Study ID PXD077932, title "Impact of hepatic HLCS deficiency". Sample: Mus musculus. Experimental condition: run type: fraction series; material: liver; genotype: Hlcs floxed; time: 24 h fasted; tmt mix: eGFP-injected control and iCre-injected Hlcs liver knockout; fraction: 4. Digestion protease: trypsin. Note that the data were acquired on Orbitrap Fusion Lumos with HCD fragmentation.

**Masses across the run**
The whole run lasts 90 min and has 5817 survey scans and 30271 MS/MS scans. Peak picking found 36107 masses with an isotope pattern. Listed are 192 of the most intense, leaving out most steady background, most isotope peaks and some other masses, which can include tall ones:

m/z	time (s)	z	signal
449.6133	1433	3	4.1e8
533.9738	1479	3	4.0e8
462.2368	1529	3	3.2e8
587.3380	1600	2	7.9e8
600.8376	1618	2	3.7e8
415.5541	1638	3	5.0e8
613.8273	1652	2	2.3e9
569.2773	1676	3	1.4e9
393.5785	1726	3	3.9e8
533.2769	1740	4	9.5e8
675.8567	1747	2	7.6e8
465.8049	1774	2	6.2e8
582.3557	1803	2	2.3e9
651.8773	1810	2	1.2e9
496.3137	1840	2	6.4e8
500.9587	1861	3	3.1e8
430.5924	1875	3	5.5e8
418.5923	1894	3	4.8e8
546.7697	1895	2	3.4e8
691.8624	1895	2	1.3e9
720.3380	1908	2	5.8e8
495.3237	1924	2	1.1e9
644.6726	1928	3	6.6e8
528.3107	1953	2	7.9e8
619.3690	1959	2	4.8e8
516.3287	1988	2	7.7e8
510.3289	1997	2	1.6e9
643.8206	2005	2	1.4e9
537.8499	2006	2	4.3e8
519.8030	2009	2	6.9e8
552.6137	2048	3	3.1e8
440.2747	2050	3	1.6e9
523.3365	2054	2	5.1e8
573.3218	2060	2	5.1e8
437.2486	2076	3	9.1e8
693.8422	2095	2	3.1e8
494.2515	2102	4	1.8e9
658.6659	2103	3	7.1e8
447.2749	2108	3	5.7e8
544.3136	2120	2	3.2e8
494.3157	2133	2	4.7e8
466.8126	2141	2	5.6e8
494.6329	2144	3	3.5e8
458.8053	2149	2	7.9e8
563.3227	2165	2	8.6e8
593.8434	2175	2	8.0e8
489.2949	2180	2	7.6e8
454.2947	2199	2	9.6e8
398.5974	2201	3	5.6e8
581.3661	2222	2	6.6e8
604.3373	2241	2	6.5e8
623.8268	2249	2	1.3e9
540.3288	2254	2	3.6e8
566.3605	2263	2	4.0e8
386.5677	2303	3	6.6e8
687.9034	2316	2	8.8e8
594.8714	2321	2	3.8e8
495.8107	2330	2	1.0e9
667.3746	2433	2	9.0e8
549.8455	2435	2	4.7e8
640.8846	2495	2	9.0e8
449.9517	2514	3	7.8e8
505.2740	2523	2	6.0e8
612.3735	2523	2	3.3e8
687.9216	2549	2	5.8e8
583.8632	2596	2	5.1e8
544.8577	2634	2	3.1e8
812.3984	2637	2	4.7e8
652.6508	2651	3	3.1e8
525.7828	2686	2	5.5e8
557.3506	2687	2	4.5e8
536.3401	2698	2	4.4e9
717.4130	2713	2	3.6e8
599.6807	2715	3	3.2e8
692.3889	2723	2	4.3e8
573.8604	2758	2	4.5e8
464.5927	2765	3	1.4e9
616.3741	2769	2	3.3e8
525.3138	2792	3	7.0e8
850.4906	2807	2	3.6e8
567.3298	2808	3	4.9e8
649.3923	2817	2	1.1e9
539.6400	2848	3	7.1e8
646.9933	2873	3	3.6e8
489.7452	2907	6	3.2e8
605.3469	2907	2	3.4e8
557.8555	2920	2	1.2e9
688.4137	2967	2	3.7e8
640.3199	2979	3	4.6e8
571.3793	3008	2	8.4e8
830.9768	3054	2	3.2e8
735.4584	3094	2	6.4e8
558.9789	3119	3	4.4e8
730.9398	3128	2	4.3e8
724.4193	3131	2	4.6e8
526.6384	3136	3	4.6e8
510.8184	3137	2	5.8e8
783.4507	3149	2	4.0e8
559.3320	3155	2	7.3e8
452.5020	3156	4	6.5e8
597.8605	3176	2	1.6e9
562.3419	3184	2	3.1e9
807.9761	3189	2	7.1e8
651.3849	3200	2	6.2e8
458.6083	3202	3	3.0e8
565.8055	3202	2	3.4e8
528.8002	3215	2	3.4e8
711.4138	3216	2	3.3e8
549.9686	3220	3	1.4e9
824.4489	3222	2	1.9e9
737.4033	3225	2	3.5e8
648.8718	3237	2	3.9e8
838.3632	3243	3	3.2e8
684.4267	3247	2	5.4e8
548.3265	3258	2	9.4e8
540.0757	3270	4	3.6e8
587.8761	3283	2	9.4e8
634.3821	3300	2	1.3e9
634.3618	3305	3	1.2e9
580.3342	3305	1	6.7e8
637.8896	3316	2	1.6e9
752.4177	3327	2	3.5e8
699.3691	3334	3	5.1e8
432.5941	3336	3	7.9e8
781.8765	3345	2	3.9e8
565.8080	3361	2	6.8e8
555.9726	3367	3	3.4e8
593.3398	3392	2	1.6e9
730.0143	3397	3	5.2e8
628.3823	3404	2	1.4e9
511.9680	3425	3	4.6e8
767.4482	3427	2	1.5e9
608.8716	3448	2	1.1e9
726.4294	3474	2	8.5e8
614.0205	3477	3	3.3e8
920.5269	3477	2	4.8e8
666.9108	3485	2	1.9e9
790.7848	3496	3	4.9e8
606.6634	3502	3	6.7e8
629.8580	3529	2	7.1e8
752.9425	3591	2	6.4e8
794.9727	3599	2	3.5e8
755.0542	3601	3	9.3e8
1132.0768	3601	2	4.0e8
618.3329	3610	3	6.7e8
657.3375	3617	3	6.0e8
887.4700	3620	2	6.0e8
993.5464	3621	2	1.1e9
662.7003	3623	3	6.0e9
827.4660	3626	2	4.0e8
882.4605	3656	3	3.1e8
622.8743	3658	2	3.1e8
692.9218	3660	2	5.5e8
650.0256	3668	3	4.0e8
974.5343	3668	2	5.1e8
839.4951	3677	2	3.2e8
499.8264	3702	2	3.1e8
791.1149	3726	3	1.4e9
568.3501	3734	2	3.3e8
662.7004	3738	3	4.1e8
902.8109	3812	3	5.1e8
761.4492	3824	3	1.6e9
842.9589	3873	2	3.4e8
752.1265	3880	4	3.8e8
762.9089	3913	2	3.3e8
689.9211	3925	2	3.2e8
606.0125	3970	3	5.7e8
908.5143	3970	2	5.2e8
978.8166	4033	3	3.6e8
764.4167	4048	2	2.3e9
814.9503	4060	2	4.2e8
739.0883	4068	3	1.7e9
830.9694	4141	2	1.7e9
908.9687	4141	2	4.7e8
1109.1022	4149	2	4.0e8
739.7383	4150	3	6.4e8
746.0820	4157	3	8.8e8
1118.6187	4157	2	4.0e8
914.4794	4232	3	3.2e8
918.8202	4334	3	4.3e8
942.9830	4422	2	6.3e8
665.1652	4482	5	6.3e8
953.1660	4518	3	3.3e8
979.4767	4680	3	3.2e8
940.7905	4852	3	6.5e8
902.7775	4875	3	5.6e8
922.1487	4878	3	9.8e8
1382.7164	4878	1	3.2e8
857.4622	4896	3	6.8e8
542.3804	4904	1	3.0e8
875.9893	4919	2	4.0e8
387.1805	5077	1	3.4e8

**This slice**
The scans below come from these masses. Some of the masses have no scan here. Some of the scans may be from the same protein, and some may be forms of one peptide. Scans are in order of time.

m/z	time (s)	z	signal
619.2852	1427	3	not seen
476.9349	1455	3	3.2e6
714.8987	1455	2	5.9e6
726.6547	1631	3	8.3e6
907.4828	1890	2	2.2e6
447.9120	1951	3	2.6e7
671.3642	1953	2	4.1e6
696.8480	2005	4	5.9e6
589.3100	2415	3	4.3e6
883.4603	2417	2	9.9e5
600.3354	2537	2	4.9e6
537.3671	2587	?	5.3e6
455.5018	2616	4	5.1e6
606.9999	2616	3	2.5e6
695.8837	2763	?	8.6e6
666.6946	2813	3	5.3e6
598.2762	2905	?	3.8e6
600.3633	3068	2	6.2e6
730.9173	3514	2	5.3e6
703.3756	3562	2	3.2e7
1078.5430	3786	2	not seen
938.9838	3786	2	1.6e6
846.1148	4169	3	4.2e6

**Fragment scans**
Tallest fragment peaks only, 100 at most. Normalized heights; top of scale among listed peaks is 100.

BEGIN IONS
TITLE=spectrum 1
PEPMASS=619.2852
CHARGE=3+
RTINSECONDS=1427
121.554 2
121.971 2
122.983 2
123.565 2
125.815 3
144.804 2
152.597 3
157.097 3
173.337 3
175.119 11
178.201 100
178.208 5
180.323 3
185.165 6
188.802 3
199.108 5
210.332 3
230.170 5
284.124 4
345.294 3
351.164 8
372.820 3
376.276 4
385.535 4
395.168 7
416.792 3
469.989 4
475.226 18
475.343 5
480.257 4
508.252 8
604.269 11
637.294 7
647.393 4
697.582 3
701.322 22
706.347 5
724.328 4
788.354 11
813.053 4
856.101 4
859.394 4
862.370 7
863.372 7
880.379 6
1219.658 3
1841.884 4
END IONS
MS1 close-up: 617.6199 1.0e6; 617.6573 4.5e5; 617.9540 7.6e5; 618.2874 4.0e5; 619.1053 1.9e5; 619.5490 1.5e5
Candidates:
1) ADAHLESSSVASPEGAGDR: 0.99
Annotation: 175.119 (y1), 284.124 (internal PEG), 351.164 (y7++), 395.168 (b4), 475.226 (y5), 480.257 (a5), 508.252 (b5), 604.269 (y6), 637.294 (b6), 701.322 (y7), 724.328 (b7), 788.354 (y8), 859.394 (y9), 880.379 (b9-H2O)

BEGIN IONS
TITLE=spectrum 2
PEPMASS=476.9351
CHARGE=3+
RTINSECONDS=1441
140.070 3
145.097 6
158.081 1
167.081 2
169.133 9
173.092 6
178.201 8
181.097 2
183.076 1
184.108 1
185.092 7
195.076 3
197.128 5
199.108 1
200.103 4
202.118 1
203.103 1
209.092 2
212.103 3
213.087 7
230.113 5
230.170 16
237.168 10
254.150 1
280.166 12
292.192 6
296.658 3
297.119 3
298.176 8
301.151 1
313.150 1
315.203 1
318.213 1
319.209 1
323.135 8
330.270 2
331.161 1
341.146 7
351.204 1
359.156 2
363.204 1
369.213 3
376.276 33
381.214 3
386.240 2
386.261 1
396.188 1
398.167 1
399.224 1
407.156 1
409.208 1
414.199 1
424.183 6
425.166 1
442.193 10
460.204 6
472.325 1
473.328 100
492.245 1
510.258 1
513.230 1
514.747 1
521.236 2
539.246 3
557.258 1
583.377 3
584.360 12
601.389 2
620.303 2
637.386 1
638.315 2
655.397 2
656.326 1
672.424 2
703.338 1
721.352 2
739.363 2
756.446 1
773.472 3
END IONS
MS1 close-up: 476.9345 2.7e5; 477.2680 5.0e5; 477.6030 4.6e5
Candidates:
1) ETQTPVTAQPK[TMT6plex]: 0.99
Annotation: 145.097 (internal TA-CO), 169.133 (internal PV-CO), 173.092 (internal TA), 181.097 (internal TP-H2O), 197.128 (internal PV), 199.108 (internal TP), 200.103 (internal AQ), 202.118 (internal TQ-CO), 203.103 (a2), 212.103 (internal TQ-H2O), 213.087 (b2-H2O), 230.113 (internal TQ), 230.170 (intact tag), 237.168 (y2++), 280.166 (internal TPV-H2O), 298.176 (internal TPV), 301.151 (internal TAQ), 331.161 (a3), 341.146 (b3-H2O), 359.156 (b3), 369.213 (internal PVTA), 376.276 (y1), 399.224 (internal TPVT), 442.193 (b4-H2O), 460.204 (b4), 473.328 (y2), 539.246 (b5-H2O), 557.258 (b5), 583.377 (y3-H2O), 584.360 (y3-NH3), 601.389 (y3), 638.315 (b6-H2O), 655.397 (y4-NH3), 656.326 (b6), 672.424 (y4), 739.363 (b7-H2O), 756.446 (y5-NH3), 773.472 (y5)

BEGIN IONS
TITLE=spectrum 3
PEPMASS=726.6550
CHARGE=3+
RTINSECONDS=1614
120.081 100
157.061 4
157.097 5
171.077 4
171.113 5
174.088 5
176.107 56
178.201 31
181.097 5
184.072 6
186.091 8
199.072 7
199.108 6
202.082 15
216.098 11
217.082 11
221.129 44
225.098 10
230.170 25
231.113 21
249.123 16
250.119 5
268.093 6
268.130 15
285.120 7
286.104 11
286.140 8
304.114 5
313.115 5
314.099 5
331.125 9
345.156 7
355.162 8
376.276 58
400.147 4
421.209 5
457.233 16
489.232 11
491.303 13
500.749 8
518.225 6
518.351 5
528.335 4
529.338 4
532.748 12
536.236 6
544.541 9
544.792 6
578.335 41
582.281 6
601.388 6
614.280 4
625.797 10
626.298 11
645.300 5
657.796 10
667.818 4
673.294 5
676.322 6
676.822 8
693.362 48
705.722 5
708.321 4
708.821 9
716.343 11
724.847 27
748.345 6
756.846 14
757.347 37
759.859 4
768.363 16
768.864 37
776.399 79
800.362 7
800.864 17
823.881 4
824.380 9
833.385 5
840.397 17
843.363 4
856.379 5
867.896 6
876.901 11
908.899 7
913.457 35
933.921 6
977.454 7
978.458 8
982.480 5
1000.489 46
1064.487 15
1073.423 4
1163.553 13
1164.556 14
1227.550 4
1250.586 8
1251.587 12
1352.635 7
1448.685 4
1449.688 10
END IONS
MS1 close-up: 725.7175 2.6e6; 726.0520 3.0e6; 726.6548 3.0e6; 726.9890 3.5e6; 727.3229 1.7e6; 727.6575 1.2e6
Candidates:
1) FTNSESPTSYSHM[Oxidation]DSDK[TMT6plex]: 0.99
Annotation: 120.081 (immonium F), 221.129 (a2), 230.170 (intact tag), 231.113 (b2-H2O), 249.123 (b2), 268.130 (internal SPT-H2O), 286.104 (internal SES-H2O), 286.140 (internal SPT), 304.114 (internal SES), 313.115 (internal NSE-H2O), 331.125 (internal NSE), 345.156 (b3-H2O), 376.276 (y1), 457.233 (y6-CH4SO++), 489.232 (y6++), 491.303 (y2), 500.749 (y7-CH4SO++), 532.748 (y7++), 536.236 (internal PTSYS), 578.335 (y3), 582.281 (y8-CH4SO++), 614.280 (y8++), 625.797 (y9-CH4SO++), 626.298 (y9-CH4SO++ iso1), 657.796 (y9++), 673.294 (internal PTSYSH), 676.322 (y10-CH4SO++), 676.822 (y10-CH4SO++ iso1), 693.362 (y4), 708.321 (y10++), 724.847 (y11-CH4SO++), 756.846 (y11++), 768.363 (y12-CH4SO++), 776.399 (y5-CH4SO), 800.362 (y12++), 840.397 (y5), 913.457 (y6-CH4SO), 977.454 (y6), 978.458 (y6 iso1), 1000.489 (y7-CH4SO), 1064.487 (y7), 1163.553 (y8-CH4SO), 1164.556 (y8-CH4SO iso1), 1227.550 (y8), 1250.586 (y9-CH4SO), 1251.587 (y9-CH4SO iso1), 1448.685 (y11-CH4SO)

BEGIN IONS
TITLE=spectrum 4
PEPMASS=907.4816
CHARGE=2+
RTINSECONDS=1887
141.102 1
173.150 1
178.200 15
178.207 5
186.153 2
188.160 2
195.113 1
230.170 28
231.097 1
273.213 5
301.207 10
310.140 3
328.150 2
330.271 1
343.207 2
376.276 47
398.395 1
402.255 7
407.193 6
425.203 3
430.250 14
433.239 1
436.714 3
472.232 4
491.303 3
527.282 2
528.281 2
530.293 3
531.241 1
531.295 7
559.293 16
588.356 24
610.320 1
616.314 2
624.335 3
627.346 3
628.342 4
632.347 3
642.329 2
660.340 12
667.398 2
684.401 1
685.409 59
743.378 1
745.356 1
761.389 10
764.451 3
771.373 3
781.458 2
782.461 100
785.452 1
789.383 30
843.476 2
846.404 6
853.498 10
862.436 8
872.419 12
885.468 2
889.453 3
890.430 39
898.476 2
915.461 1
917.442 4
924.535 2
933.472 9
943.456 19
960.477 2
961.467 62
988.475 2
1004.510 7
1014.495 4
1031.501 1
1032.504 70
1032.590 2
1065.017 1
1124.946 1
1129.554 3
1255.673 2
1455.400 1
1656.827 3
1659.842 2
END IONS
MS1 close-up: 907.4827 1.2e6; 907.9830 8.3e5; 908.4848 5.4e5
Candidates:
1) [TMT6plex]-AEETETAAPPPDK[TMT6plex]: 0.99
Annotation: 195.113 (internal PP), 230.170 (intact tag), 231.097 (internal ET), 273.213 (a1), 301.207 (b1), 310.140 (internal PPD), 376.276 (y1), 402.255 (a2), 407.193 (internal PPPD), 430.250 (b2), 491.303 (y2), 531.295 (a3), 559.293 (b3), 588.356 (y3), 628.342 (y10++), 632.347 (a4), 642.329 (b4-H2O), 660.340 (b4), 667.398 (y4-H2O), 685.409 (y4), 761.389 (a5), 764.451 (y5-H2O), 771.373 (b5-H2O), 782.461 (y5), 789.383 (b5), 853.498 (y6), 862.436 (a6), 872.419 (b6-H2O), 890.430 (b6), 898.476 (precursor-H2O++), 924.535 (y7), 933.472 (a7), 943.456 (b7-H2O), 961.467 (b7), 1004.510 (a8), 1014.495 (b8-H2O), 1032.504 (b8), 1129.554 (b9), 1255.673 (y10)

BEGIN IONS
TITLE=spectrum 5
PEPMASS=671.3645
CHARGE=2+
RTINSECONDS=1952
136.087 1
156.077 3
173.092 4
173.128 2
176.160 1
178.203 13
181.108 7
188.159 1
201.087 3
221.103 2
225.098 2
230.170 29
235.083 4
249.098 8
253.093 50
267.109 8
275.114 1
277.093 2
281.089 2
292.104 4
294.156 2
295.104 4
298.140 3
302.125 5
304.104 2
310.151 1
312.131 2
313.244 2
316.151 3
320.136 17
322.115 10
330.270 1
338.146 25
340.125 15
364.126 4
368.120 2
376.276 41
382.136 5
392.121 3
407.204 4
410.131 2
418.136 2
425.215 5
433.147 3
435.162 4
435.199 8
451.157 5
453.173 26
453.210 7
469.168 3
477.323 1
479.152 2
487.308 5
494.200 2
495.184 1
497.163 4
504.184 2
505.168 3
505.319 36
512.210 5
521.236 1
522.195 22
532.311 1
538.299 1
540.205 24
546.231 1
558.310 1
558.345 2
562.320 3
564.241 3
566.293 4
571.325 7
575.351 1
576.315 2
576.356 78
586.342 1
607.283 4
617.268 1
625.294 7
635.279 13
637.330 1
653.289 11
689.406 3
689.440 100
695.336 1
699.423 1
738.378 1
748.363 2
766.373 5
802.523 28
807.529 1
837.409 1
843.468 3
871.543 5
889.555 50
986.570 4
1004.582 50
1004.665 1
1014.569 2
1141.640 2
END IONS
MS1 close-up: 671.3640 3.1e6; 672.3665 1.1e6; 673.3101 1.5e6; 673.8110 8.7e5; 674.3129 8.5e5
Candidates:
1) AEHDSILAEK[TMT6plex]: 0.99
Annotation: 173.092 (a2), 201.087 (b2), 225.098 (internal HD-CO), 230.170 (intact tag), 249.098 (internal EH-H2O), 253.093 (internal HD), 267.109 (internal EH), 298.140 (internal DSI-H2O), 310.151 (a3), 316.151 (internal DSI), 320.136 (b3-H2O), 322.115 (internal HDS-H2O), 338.146 (b3), 340.125 (internal HDS), 364.126 (internal EHD-H2O), 376.276 (y1), 382.136 (internal EHD), 435.162 (b4-H2O), 453.173 (b4), 453.210 (internal HDSI), 469.168 (internal EHDS), 487.308 (y2-H2O), 505.319 (y2), 512.210 (a5), 522.195 (b5-H2O), 540.205 (b5), 558.345 (y3-H2O), 562.320 (y8-H2O++), 571.325 (y8++), 576.356 (y3), 625.294 (a6), 635.279 (b6-H2O), 653.289 (b6), 689.440 (y4), 738.378 (a7), 748.363 (b7-H2O), 766.373 (b7), 802.523 (y5), 837.409 (b8), 871.543 (y6-H2O), 889.555 (y6), 986.570 (y7-H2O), 1004.582 (y7), 1141.640 (y8)

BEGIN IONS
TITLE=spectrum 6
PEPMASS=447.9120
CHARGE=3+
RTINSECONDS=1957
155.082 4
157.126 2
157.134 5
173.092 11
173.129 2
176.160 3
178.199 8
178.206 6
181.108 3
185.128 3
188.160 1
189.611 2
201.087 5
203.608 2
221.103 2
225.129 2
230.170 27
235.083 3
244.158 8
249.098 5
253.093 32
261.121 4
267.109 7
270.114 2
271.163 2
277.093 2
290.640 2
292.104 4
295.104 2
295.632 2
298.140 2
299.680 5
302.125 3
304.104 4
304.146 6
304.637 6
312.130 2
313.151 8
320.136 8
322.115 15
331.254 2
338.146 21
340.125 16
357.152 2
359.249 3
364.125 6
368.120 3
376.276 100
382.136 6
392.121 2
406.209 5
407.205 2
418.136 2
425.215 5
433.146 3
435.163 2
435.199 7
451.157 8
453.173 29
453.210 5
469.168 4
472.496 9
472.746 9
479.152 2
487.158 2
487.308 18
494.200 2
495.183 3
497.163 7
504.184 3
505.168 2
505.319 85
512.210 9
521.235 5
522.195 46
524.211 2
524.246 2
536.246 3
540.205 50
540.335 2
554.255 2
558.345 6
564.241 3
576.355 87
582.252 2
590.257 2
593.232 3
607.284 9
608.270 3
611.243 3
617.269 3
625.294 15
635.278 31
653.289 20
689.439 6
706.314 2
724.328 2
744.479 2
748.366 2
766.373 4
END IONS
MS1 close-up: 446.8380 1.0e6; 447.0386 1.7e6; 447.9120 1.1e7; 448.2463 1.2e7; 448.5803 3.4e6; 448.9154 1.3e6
The same neutral mass as scan 5, at another charge and at about the same time. The peaks in common include scan 5's b4, b5, b6, b7, y1, y2, y3 and y4.
Candidates:
1) AEHDSILAEK[TMT6plex]: 0.99
Annotation: 157.134 (internal LA-CO), 173.092 (a2), 185.128 (internal LA), 201.087 (b2), 230.170 (intact tag), 244.158 (y2-H2O++), 249.098 (internal EH-H2O), 253.093 (internal HD), 267.109 (internal EH), 320.136 (b3-H2O), 322.115 (internal HDS-H2O), 338.146 (b3), 340.125 (internal HDS), 359.249 (y1-NH3), 364.125 (internal EHD-H2O), 376.276 (y1), 382.136 (internal EHD), 435.163 (b4-H2O), 453.173 (b4), 453.210 (internal HDSI), 469.168 (internal EHDS), 487.308 (y2-H2O), 505.319 (y2), 512.210 (a5), 522.195 (b5-H2O), 540.205 (b5), 558.345 (y3-H2O), 576.355 (y3), 625.294 (a6), 635.278 (b6-H2O), 653.289 (b6), 689.439 (y4), 748.366 (b7-H2O), 766.373 (b7)

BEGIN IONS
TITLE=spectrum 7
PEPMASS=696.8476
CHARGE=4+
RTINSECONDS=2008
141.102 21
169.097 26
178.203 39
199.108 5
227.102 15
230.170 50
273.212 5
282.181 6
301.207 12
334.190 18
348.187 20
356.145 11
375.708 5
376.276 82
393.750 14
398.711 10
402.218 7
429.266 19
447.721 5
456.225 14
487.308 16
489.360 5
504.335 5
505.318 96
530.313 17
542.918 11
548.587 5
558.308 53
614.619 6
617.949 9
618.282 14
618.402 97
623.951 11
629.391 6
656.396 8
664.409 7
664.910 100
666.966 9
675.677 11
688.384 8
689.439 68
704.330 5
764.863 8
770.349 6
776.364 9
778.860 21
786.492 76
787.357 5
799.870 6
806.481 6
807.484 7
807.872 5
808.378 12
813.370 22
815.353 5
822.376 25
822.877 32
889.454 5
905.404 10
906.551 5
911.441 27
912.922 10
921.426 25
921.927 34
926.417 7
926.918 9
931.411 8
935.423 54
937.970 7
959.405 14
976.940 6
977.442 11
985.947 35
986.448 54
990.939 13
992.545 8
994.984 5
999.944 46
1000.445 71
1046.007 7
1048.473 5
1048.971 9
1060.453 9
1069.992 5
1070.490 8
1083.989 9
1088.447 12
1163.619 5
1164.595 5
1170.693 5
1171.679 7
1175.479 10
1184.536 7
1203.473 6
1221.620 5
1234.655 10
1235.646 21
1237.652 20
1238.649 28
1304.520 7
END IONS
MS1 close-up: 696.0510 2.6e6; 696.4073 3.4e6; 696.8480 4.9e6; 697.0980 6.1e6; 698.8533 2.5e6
Candidates:
1) [TMT6plex]-AQEHTDTGDRSESPEEPALEK[TMT6plex]: 0.99
Annotation: 141.102 (internal PA-CO), 169.097 (internal PA), 199.108 (internal PE-CO), 227.102 (internal PE), 230.170 (intact tag), 273.212 (a1), 282.181 (internal PAL), 301.207 (b1), 348.187 (b4++), 356.145 (internal PEE), 376.276 (y1), 393.750 (y5++), 398.711 (b5++), 429.266 (b2), 456.225 (b6++), 487.308 (y2-H2O), 505.318 (y2), 530.313 (a3), 548.587 (b13+++), 558.308 (b3), 618.402 (y3), 623.951 (b15+++), 666.966 (b16+++), 689.439 (y4), 770.349 (b12-NH3++), 778.860 (b12++), 786.492 (y5), 813.370 (b13-H2O++), 822.376 (b13++), 822.877 (b13++ iso1), 911.441 (b6), 926.417 (b15-H2O++), 926.918 (b15-NH3++), 935.423 (b15++), 990.939 (b16-H2O++), 994.984 (y16++), 999.944 (b16++), 1000.445 (b16++ iso1), 1048.473 (b17++), 1048.971 (b17++ iso1), 1083.989 (b18++), 1184.536 (b9)

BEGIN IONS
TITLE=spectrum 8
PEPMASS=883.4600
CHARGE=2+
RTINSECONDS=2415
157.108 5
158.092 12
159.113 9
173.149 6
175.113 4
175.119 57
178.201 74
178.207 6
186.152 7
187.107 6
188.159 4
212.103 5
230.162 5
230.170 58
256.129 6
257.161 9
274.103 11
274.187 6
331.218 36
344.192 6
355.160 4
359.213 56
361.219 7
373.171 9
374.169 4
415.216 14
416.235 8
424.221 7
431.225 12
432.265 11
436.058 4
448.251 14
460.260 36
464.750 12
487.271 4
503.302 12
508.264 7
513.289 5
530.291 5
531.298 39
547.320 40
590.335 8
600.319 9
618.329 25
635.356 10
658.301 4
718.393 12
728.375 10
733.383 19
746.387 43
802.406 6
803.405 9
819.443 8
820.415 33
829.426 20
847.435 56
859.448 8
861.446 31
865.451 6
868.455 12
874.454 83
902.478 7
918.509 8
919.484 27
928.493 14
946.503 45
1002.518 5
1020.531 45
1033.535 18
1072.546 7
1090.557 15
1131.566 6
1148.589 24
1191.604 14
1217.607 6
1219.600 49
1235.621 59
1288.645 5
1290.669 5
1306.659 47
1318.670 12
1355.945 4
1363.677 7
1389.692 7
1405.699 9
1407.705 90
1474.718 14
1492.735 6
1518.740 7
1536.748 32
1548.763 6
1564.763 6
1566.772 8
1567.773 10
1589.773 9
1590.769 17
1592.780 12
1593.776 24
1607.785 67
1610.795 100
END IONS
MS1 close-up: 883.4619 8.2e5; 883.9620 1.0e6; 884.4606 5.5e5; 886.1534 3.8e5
Candidates:
1) [TMT6plex]-ETASQTVSGEVSSVR: 0.99
Annotation: 157.108 (y1-H2O), 158.092 (y1-NH3), 159.113 (internal VS-CO), 175.119 (y1), 187.107 (internal VS), 230.170 (intact tag), 257.161 (y2-NH3), 274.103 (internal SGE), 274.187 (y2), 331.218 (a1), 344.192 (y3-NH3), 359.213 (b1), 361.219 (y3), 373.171 (internal VSGE), 431.225 (y4-NH3), 432.265 (a2), 448.251 (y4), 460.260 (b2), 503.302 (a3), 513.289 (b3-H2O), 530.291 (y5-NH3), 531.298 (b3), 547.320 (y5), 590.335 (a4), 600.319 (b4-H2O), 618.329 (b4), 718.393 (a5), 728.375 (b5-H2O), 733.383 (y7), 746.387 (b5), 802.406 (y8-H2O), 819.443 (a6), 820.415 (y8), 829.426 (b6-H2O), 847.435 (b6), 874.454 (precursor-H2O++), 918.509 (a7), 919.484 (y9), 928.493 (b7-H2O), 946.503 (b7), 1002.518 (y10-H2O), 1020.531 (y10), 1033.535 (b8), 1072.546 (b9-H2O), 1090.557 (b9), 1131.566 (y11-NH3), 1148.589 (y11), 1191.604 (a10), 1217.607 (y12-H2O), 1219.600 (b10), 1235.621 (y12), 1288.645 (y13-H2O), 1290.669 (a11), 1306.659 (y13), 1318.670 (b11), 1389.692 (y14-H2O), 1405.699 (b12), 1407.705 (y14), 1474.718 (b13-H2O), 1492.735 (b13)

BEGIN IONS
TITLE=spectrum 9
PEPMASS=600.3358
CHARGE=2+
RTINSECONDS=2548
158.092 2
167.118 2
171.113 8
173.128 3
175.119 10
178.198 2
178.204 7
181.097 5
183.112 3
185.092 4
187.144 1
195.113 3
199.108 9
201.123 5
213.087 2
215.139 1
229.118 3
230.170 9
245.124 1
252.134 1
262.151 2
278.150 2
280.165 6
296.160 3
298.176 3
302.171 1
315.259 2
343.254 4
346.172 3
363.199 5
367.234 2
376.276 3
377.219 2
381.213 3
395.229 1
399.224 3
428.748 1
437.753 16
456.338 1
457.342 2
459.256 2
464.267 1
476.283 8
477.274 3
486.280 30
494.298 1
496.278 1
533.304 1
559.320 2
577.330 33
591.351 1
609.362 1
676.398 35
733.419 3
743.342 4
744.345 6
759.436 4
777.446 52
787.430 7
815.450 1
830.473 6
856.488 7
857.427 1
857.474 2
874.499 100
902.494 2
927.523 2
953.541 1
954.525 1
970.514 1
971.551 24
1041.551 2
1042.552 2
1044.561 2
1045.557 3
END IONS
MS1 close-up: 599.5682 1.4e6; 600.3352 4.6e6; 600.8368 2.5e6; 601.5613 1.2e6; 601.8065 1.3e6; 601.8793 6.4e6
Candidates:
1) IDPPTVTITSR: 0.99
Annotation: 158.092 (y1-NH3), 167.118 (internal PP-CO), 171.113 (internal PT-CO), 175.119 (y1), 181.097 (internal PT-H2O), 185.092 (internal DP-CO), 187.144 (internal TI-CO), 195.113 (internal PP), 199.108 (internal PT), 201.123 (a2), 213.087 (internal DP), 215.139 (internal TI), 229.118 (b2), 245.124 (y2-NH3), 262.151 (y2), 278.150 (internal PPT-H2O), 280.165 (y5-H2O++), 296.160 (internal PPT), 298.176 (a3), 302.171 (internal TVT), 346.172 (y3-NH3), 363.199 (y3), 395.229 (internal PPTV), 399.224 (internal PTVT), 428.748 (y8-H2O++), 437.753 (y8++), 459.256 (y4-NH3), 476.283 (y4), 477.274 (y9-H2O++), 486.280 (y9++), 496.278 (internal PPTVT), 559.320 (y5-H2O), 577.330 (y5), 609.362 (internal PPTVTI), 676.398 (y6), 759.436 (y7-H2O), 777.446 (y7), 856.488 (y8-H2O), 857.474 (y8-NH3), 874.499 (y8), 953.541 (y9-H2O), 954.525 (y9-NH3), 971.551 (y9)

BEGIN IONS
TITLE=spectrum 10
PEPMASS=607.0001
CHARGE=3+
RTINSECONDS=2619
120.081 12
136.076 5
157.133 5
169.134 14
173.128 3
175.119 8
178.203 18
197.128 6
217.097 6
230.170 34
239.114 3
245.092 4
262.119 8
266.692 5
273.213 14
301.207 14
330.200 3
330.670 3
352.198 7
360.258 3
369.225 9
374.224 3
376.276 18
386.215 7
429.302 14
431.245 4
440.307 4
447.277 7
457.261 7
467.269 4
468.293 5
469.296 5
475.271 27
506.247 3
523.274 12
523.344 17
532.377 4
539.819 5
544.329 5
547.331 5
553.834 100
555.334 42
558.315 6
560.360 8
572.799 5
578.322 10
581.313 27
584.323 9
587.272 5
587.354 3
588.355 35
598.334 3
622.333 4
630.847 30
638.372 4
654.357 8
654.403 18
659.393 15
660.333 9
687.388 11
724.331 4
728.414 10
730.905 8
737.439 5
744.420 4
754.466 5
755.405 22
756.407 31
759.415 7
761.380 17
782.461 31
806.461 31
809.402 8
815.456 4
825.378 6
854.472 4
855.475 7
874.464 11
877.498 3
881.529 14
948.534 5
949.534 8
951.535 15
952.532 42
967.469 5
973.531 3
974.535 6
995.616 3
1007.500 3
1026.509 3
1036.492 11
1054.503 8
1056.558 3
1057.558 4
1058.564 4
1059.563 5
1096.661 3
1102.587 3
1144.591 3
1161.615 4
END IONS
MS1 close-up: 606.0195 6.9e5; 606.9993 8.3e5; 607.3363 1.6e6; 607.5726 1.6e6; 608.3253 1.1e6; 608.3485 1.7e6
Candidates:
1) [TMT6plex]-PIDVQVITHHM[Oxidation]QR: 0.90
Annotation: 175.119 (y1), 217.097 (y3-NH3++), 230.170 (intact tag), 386.215 (y3-CH4SO), 440.307 (b2), 523.274 (y4-CH4SO), 555.334 (b3), 587.272 (y4), 654.403 (b4), 660.333 (y5-CH4SO), 724.331 (y5), 754.466 (a5), 761.380 (y6-CH4SO), 782.461 (b5), 825.378 (y6), 874.464 (y7-CH4SO), 881.529 (b6), 973.531 (y8-CH4SO)

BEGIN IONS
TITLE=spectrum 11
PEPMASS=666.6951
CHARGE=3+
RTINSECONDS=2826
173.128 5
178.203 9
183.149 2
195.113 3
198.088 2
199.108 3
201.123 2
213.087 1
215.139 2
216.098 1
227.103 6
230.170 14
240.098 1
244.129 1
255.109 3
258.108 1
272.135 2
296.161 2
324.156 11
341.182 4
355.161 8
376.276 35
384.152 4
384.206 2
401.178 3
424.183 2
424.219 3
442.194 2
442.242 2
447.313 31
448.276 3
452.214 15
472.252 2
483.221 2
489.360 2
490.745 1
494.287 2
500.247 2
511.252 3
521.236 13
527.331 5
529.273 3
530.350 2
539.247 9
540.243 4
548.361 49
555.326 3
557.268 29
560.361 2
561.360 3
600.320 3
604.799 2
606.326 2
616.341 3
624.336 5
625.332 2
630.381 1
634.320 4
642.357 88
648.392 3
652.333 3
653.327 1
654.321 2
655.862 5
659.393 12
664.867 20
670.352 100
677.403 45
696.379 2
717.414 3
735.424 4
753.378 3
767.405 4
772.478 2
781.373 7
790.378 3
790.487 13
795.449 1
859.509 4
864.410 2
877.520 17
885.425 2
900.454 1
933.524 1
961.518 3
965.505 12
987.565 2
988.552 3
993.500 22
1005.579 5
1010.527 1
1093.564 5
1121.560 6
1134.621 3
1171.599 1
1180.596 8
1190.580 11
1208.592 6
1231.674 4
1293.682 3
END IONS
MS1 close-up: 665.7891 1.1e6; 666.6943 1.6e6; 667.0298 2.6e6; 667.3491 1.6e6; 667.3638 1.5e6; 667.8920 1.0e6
Candidates:
1) DREVGIPPEQSLETAK[TMT6plex]: 0.99
Annotation: 173.128 (internal SL-CO), 195.113 (internal PP), 198.088 (internal QS-H2O), 199.108 (internal PE-CO), 201.123 (internal SL), 216.098 (internal QS), 227.103 (internal PE), 230.170 (intact tag), 240.098 (internal EQ-H2O), 255.109 (b2-NH3), 258.108 (internal EQ), 272.135 (b2), 324.156 (internal PPE), 355.161 (internal PEQ), 376.276 (y1), 384.152 (b3-NH3), 384.206 (b7++), 401.178 (b3), 424.219 (b8-NH3++), 442.194 (internal PEQS), 442.242 (internal REVG), 447.313 (y2), 452.214 (internal PPEQ), 472.252 (a4), 483.221 (b4-NH3), 494.287 (y7-H2O++), 500.247 (b4), 529.273 (a5), 530.350 (y3-H2O), 539.247 (internal PPEQS), 540.243 (b5-NH3), 548.361 (y3), 557.268 (b5), 604.799 (b11++), 616.341 (y9++), 642.357 (a6), 652.333 (internal PPEQSL), 653.327 (b6-NH3), 655.862 (y10-H2O++), 659.393 (y4-H2O), 664.867 (y10++), 670.352 (b6), 677.403 (y4), 767.405 (b7), 772.478 (y5-H2O), 790.487 (y5), 859.509 (y6-H2O), 877.520 (y6), 965.505 (a9), 987.565 (y7-H2O), 988.552 (y7-NH3), 993.500 (b9), 1005.579 (y7), 1093.564 (a10), 1121.560 (b10), 1134.621 (y8), 1180.596 (a11), 1190.580 (b11-H2O), 1208.592 (b11), 1231.674 (y9)

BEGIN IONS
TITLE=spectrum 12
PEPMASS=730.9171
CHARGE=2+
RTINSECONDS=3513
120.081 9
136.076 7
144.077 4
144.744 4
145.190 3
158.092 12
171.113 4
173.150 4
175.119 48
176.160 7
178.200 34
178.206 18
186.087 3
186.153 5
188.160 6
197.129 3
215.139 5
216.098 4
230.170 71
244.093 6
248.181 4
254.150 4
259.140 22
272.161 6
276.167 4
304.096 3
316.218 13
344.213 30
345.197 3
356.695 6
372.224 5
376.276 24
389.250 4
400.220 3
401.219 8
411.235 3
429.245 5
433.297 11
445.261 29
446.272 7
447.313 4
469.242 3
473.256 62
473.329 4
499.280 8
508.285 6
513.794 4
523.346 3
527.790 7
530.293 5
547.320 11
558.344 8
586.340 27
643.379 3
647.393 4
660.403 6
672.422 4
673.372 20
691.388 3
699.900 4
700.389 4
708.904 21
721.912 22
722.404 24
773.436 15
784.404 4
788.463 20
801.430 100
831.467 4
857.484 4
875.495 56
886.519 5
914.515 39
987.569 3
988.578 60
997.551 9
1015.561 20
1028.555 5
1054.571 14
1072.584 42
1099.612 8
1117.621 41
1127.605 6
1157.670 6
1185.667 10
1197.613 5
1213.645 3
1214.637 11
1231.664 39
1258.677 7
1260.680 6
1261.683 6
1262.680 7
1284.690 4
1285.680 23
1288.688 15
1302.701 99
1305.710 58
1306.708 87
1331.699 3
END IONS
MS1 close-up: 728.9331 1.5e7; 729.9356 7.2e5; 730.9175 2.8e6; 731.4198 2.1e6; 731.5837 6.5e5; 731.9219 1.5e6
Candidates:
1) [TMT6plex]-NELSGALTGLTR: 0.99
Annotation: 158.092 (y1-NH3), 171.113 (internal GL), 175.119 (y1), 197.129 (internal LT-H2O), 215.139 (internal LT), 216.098 (internal SGA), 230.170 (intact tag), 254.150 (internal LTG-H2O), 259.140 (y2-NH3), 272.161 (internal LTG), 276.167 (y2), 316.218 (a1), 344.213 (b1), 372.224 (y3-NH3), 389.250 (y3), 429.245 (y4-NH3), 445.261 (a2), 446.272 (y4), 473.256 (b2), 530.293 (y5-NH3), 547.320 (y5), 558.344 (a3), 586.340 (b3), 643.379 (y6-NH3), 660.403 (y6), 673.372 (b4), 721.912 (precursor-H2O++), 722.404 (precursor-NH3++), 773.436 (a6), 784.404 (b6-NH3), 788.463 (y8), 801.430 (b6), 857.484 (y9-H2O), 875.495 (y9), 886.519 (a7), 914.515 (b7), 987.569 (a8), 988.578 (y10), 997.551 (b8-H2O), 1015.561 (b8), 1054.571 (b9-H2O), 1072.584 (b9), 1099.612 (y11-H2O), 1117.621 (y11), 1157.670 (a10), 1185.667 (b10)

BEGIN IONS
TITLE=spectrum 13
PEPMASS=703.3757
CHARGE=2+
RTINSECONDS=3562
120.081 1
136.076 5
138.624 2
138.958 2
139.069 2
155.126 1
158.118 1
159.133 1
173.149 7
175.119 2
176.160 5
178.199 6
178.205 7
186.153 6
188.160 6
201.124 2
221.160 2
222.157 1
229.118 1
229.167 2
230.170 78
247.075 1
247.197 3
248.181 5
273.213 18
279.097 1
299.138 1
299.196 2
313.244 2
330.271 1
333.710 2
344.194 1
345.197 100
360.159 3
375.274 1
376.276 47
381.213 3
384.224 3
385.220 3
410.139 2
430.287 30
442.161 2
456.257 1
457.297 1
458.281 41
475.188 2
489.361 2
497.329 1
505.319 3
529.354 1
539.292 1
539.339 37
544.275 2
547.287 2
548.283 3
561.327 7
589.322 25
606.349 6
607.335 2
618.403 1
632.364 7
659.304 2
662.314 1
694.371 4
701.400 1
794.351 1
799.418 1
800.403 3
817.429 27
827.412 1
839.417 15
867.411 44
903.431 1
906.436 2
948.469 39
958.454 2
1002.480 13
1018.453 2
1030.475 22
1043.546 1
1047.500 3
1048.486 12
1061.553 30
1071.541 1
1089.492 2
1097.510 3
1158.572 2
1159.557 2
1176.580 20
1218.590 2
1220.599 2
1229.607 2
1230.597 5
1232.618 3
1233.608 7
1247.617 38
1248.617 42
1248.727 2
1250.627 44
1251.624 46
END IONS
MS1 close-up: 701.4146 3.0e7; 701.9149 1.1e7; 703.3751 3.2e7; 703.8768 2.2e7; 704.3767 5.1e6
Candidates:
1) [TMT6plex]-DIMDYYK[TMT6plex]: 0.98
Annotation: 136.076 (immonium Y), 230.170 (intact tag), 247.075 (internal MD), 279.097 (internal DY), 345.197 (b1), 360.159 (internal IMD), 376.276 (y1), 410.139 (internal MDY), 430.287 (a2), 442.161 (internal DYY), 458.281 (b2), 539.339 (y2), 561.327 (a3), 589.322 (b3), 694.371 (precursor-H2O++), 799.418 (y4-H2O), 800.403 (y4-NH3), 817.429 (y4), 839.417 (a5), 867.411 (b5), 948.469 (y5), 1002.480 (a6), 1030.475 (b6), 1043.546 (y6-H2O), 1061.553 (y6)

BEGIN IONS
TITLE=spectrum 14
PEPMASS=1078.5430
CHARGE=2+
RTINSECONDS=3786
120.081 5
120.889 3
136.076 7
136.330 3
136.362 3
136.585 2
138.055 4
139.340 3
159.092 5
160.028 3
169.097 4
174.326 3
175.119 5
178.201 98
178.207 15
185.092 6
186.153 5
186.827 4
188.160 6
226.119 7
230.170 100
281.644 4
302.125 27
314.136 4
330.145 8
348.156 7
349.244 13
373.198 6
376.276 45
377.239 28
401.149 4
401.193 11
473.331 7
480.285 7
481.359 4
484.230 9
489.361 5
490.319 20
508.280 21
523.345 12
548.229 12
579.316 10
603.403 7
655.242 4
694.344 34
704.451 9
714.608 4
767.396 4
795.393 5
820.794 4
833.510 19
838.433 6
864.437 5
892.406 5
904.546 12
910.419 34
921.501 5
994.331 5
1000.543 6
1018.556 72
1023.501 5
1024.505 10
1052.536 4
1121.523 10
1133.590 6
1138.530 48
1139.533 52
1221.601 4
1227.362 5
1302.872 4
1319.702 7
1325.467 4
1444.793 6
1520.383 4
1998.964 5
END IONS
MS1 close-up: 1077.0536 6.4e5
Candidates:
1) [TMT6plex]-FMADTDLDPGC[Carbamidomethyl]TLNK[TMT6plex]: 0.99
Annotation: 120.081 (immonium F), 230.170 (intact tag), 349.244 (a1), 376.276 (y1), 377.239 (b1), 480.285 (a2), 490.319 (y2), 508.280 (b2), 579.316 (b3), 603.403 (y3), 694.344 (b4), 704.451 (y4), 767.396 (a5), 795.393 (b5), 892.406 (b6-H2O), 910.419 (b6), 921.501 (y6), 1000.543 (y7-H2O), 1018.556 (y7), 1023.501 (b7), 1133.590 (y8), 1138.530 (b8), 1139.533 (b8 iso1)

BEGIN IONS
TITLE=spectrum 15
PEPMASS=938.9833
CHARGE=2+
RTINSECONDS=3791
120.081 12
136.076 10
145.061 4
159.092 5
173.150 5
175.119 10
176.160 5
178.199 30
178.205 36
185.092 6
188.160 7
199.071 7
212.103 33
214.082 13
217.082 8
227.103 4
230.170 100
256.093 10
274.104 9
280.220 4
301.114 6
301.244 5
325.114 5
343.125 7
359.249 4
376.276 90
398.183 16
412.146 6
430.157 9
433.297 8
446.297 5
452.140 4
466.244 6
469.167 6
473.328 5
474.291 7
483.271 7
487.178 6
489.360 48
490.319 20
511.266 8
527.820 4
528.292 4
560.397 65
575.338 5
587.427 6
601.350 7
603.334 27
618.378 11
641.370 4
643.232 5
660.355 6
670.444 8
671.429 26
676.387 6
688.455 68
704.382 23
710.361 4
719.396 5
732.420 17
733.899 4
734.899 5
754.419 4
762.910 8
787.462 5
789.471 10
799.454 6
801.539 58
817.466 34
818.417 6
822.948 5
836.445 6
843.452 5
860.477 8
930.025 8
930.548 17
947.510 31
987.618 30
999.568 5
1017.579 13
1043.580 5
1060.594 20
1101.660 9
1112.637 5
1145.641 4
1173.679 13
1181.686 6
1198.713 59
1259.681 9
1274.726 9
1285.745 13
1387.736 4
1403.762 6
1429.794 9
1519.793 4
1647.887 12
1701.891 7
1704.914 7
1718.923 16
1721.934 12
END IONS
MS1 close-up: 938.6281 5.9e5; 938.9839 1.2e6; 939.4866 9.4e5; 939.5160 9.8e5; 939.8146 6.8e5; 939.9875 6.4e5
Candidates:
1) SSGSEGSSPNWLQALK[TMT6plex]: 0.99
Annotation: 159.092 (immonium W), 214.082 (b3-H2O), 230.170 (intact tag), 256.093 (internal GSE-H2O), 274.104 (internal GSE), 301.114 (b4-H2O), 359.249 (y1-NH3), 376.276 (y1), 398.183 (internal PNW), 430.157 (b5-H2O), 487.178 (b6-H2O), 489.360 (y2), 511.266 (internal PNWL), 560.397 (y3), 670.444 (y4-H2O), 671.429 (y4-NH3), 688.455 (y4), 710.361 (internal PNWLQA), 801.539 (y5), 987.618 (y6), 1101.660 (y7), 1181.686 (y8-NH3), 1198.713 (y8), 1285.745 (y9), 1429.794 (y11)

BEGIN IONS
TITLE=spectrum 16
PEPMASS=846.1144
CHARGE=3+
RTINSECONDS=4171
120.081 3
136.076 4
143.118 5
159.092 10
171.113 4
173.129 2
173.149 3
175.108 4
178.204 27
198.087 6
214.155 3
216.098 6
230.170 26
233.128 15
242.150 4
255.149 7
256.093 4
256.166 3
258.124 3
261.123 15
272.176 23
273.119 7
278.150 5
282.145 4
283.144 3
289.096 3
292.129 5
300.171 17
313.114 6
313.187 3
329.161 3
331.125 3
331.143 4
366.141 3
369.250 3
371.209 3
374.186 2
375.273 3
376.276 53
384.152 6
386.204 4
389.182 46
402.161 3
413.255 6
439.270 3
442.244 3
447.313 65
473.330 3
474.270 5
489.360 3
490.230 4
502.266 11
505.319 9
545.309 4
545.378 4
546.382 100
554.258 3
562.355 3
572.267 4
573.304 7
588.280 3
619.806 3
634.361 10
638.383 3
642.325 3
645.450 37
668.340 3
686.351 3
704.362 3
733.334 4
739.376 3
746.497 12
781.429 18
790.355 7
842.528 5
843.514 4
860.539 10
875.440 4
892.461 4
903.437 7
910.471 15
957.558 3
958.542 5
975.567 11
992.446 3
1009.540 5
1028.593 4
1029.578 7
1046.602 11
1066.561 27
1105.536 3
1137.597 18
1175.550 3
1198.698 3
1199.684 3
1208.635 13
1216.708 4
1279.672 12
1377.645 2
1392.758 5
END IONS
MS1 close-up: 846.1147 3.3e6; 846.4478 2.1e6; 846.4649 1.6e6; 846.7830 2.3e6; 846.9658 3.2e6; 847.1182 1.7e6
Candidates:
1) TTPYQIAC[Carbamidomethyl]GISQGLADNTVVAK[TMT6plex]: 0.99
Annotation: 136.076 (immonium Y), 143.118 (internal GI-CO), 171.113 (internal GI), 175.108 (a2), 198.087 (internal SQ-H2O), 214.155 (internal QI-CO), 216.098 (internal SQ), 230.170 (intact tag), 233.128 (internal PY-CO), 242.150 (internal QI), 261.123 (internal PY), 273.119 (internal SQG), 282.145 (b3-H2O), 289.096 (internal AC[Carbamidomethyl]G), 292.129 (internal YQ), 313.114 (internal DNT-H2O), 313.187 (internal QIA), 331.125 (internal DNT), 331.143 (internal C[Carbamidomethyl]GI), 376.276 (y1), 386.204 (internal GISQ), 389.182 (internal PYQ), 402.161 (internal ADNT), 447.313 (y2), 490.230 (internal TPYQ), 502.266 (internal PYQI), 546.382 (y3), 573.304 (internal PYQIA), 645.450 (y4), 686.351 (b6-H2O), 704.362 (b6), 733.334 (internal PYQIAC[Carbamidomethyl]), 746.497 (y5), 842.528 (y6-H2O), 843.514 (y6-NH3), 860.539 (y6), 957.558 (y7-H2O), 958.542 (y7-NH3), 975.567 (y7), 992.446 (b9), 1028.593 (y8-H2O), 1029.578 (y8-NH3), 1046.602 (y8), 1105.536 (b10), 1175.550 (b11-NH3), 1198.698 (y10-H2O), 1199.684 (y10-NH3), 1216.708 (y10), 1377.645 (b13)

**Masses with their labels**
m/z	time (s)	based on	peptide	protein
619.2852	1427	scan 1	ADAHLESSSVASPEGAGDR	Tor1aip2
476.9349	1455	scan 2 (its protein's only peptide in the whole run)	ETQTPVTAQPK[TMT6plex]	Dync1i2 (rests on one peptide)
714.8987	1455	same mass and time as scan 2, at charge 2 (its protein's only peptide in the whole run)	ETQTPVTAQPK[TMT6plex]	Dync1i2 (rests on one peptide)
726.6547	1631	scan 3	FTNSESPTSYSHM[Oxidation]DSDK[TMT6plex]	Tor1aip2
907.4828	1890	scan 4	[TMT6plex]-AEETETAAPPPDK[TMT6plex]	Ppp4r2
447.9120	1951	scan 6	AEHDSILAEK[TMT6plex]	Tars1
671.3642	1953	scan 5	AEHDSILAEK[TMT6plex]	Tars1
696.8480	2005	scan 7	[TMT6plex]-AQEHTDTGDRSESPEEPALEK[TMT6plex]	Tor1aip2
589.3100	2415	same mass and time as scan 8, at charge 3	[TMT6plex]-ETASQTVSGEVSSVR	Ppp4r2
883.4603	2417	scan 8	[TMT6plex]-ETASQTVSGEVSSVR	Ppp4r2
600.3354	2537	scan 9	IDPPTVTITSR	Azgp1
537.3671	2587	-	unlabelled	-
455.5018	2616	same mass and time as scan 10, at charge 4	[TMT6plex]-PIDVQVITHHM[Oxidation]QR	Actr3
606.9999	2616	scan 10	[TMT6plex]-PIDVQVITHHM[Oxidation]QR	Actr3
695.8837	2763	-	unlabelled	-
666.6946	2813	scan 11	DREVGIPPEQSLETAK[TMT6plex]	Actr3
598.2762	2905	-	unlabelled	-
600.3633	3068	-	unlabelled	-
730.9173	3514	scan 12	[TMT6plex]-NELSGALTGLTR	Tars1
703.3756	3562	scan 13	[TMT6plex]-DIMDYYK[TMT6plex]	Azgp1
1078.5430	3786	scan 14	[TMT6plex]-FMADTDLDPGC[Carbamidomethyl]TLNK[TMT6plex]	Tars1
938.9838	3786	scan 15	SSGSEGSSPNWLQALK[TMT6plex]	Tnks1bp1
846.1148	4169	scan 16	TTPYQIAC[Carbamidomethyl]GISQGLADNTVVAK[TMT6plex]	Tars1

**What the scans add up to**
- Scans 1, 3 and 7: 3 peptides of Torsin-1A-interacting protein 2 (Tor1aip2, Q8BYU6). These scans cover residues 71-91, 139-157 and 458-474 of its 502 residues.
- Scans 4 and 8: 2 peptides of Serine/threonine-protein phosphatase 4 regulatory subunit 2 (Ppp4r2, Q0VGB7). These scans cover residues 258-285 of its 417 residues.
- Scans 5, 6, 12, 14 and 16: 4 peptides of Threonine--tRNA ligase 1, cytoplasmic (Tars1, Q9D0R2). These scans cover residues 65-74, 99-120, 442-453 and 645-659 of its 722 residues.
- Scans 9 and 13: 2 peptides of Zinc-alpha-2-glycoprotein (Azgp1, Q64726). These scans cover residues 98-104 and 199-209 of its 307 residues.
- Scans 10 and 11: 2 peptides of Actin-related protein 3 (Actr3, Q99JY9). These scans cover residues 210-225 and 362-374 of its 418 residues.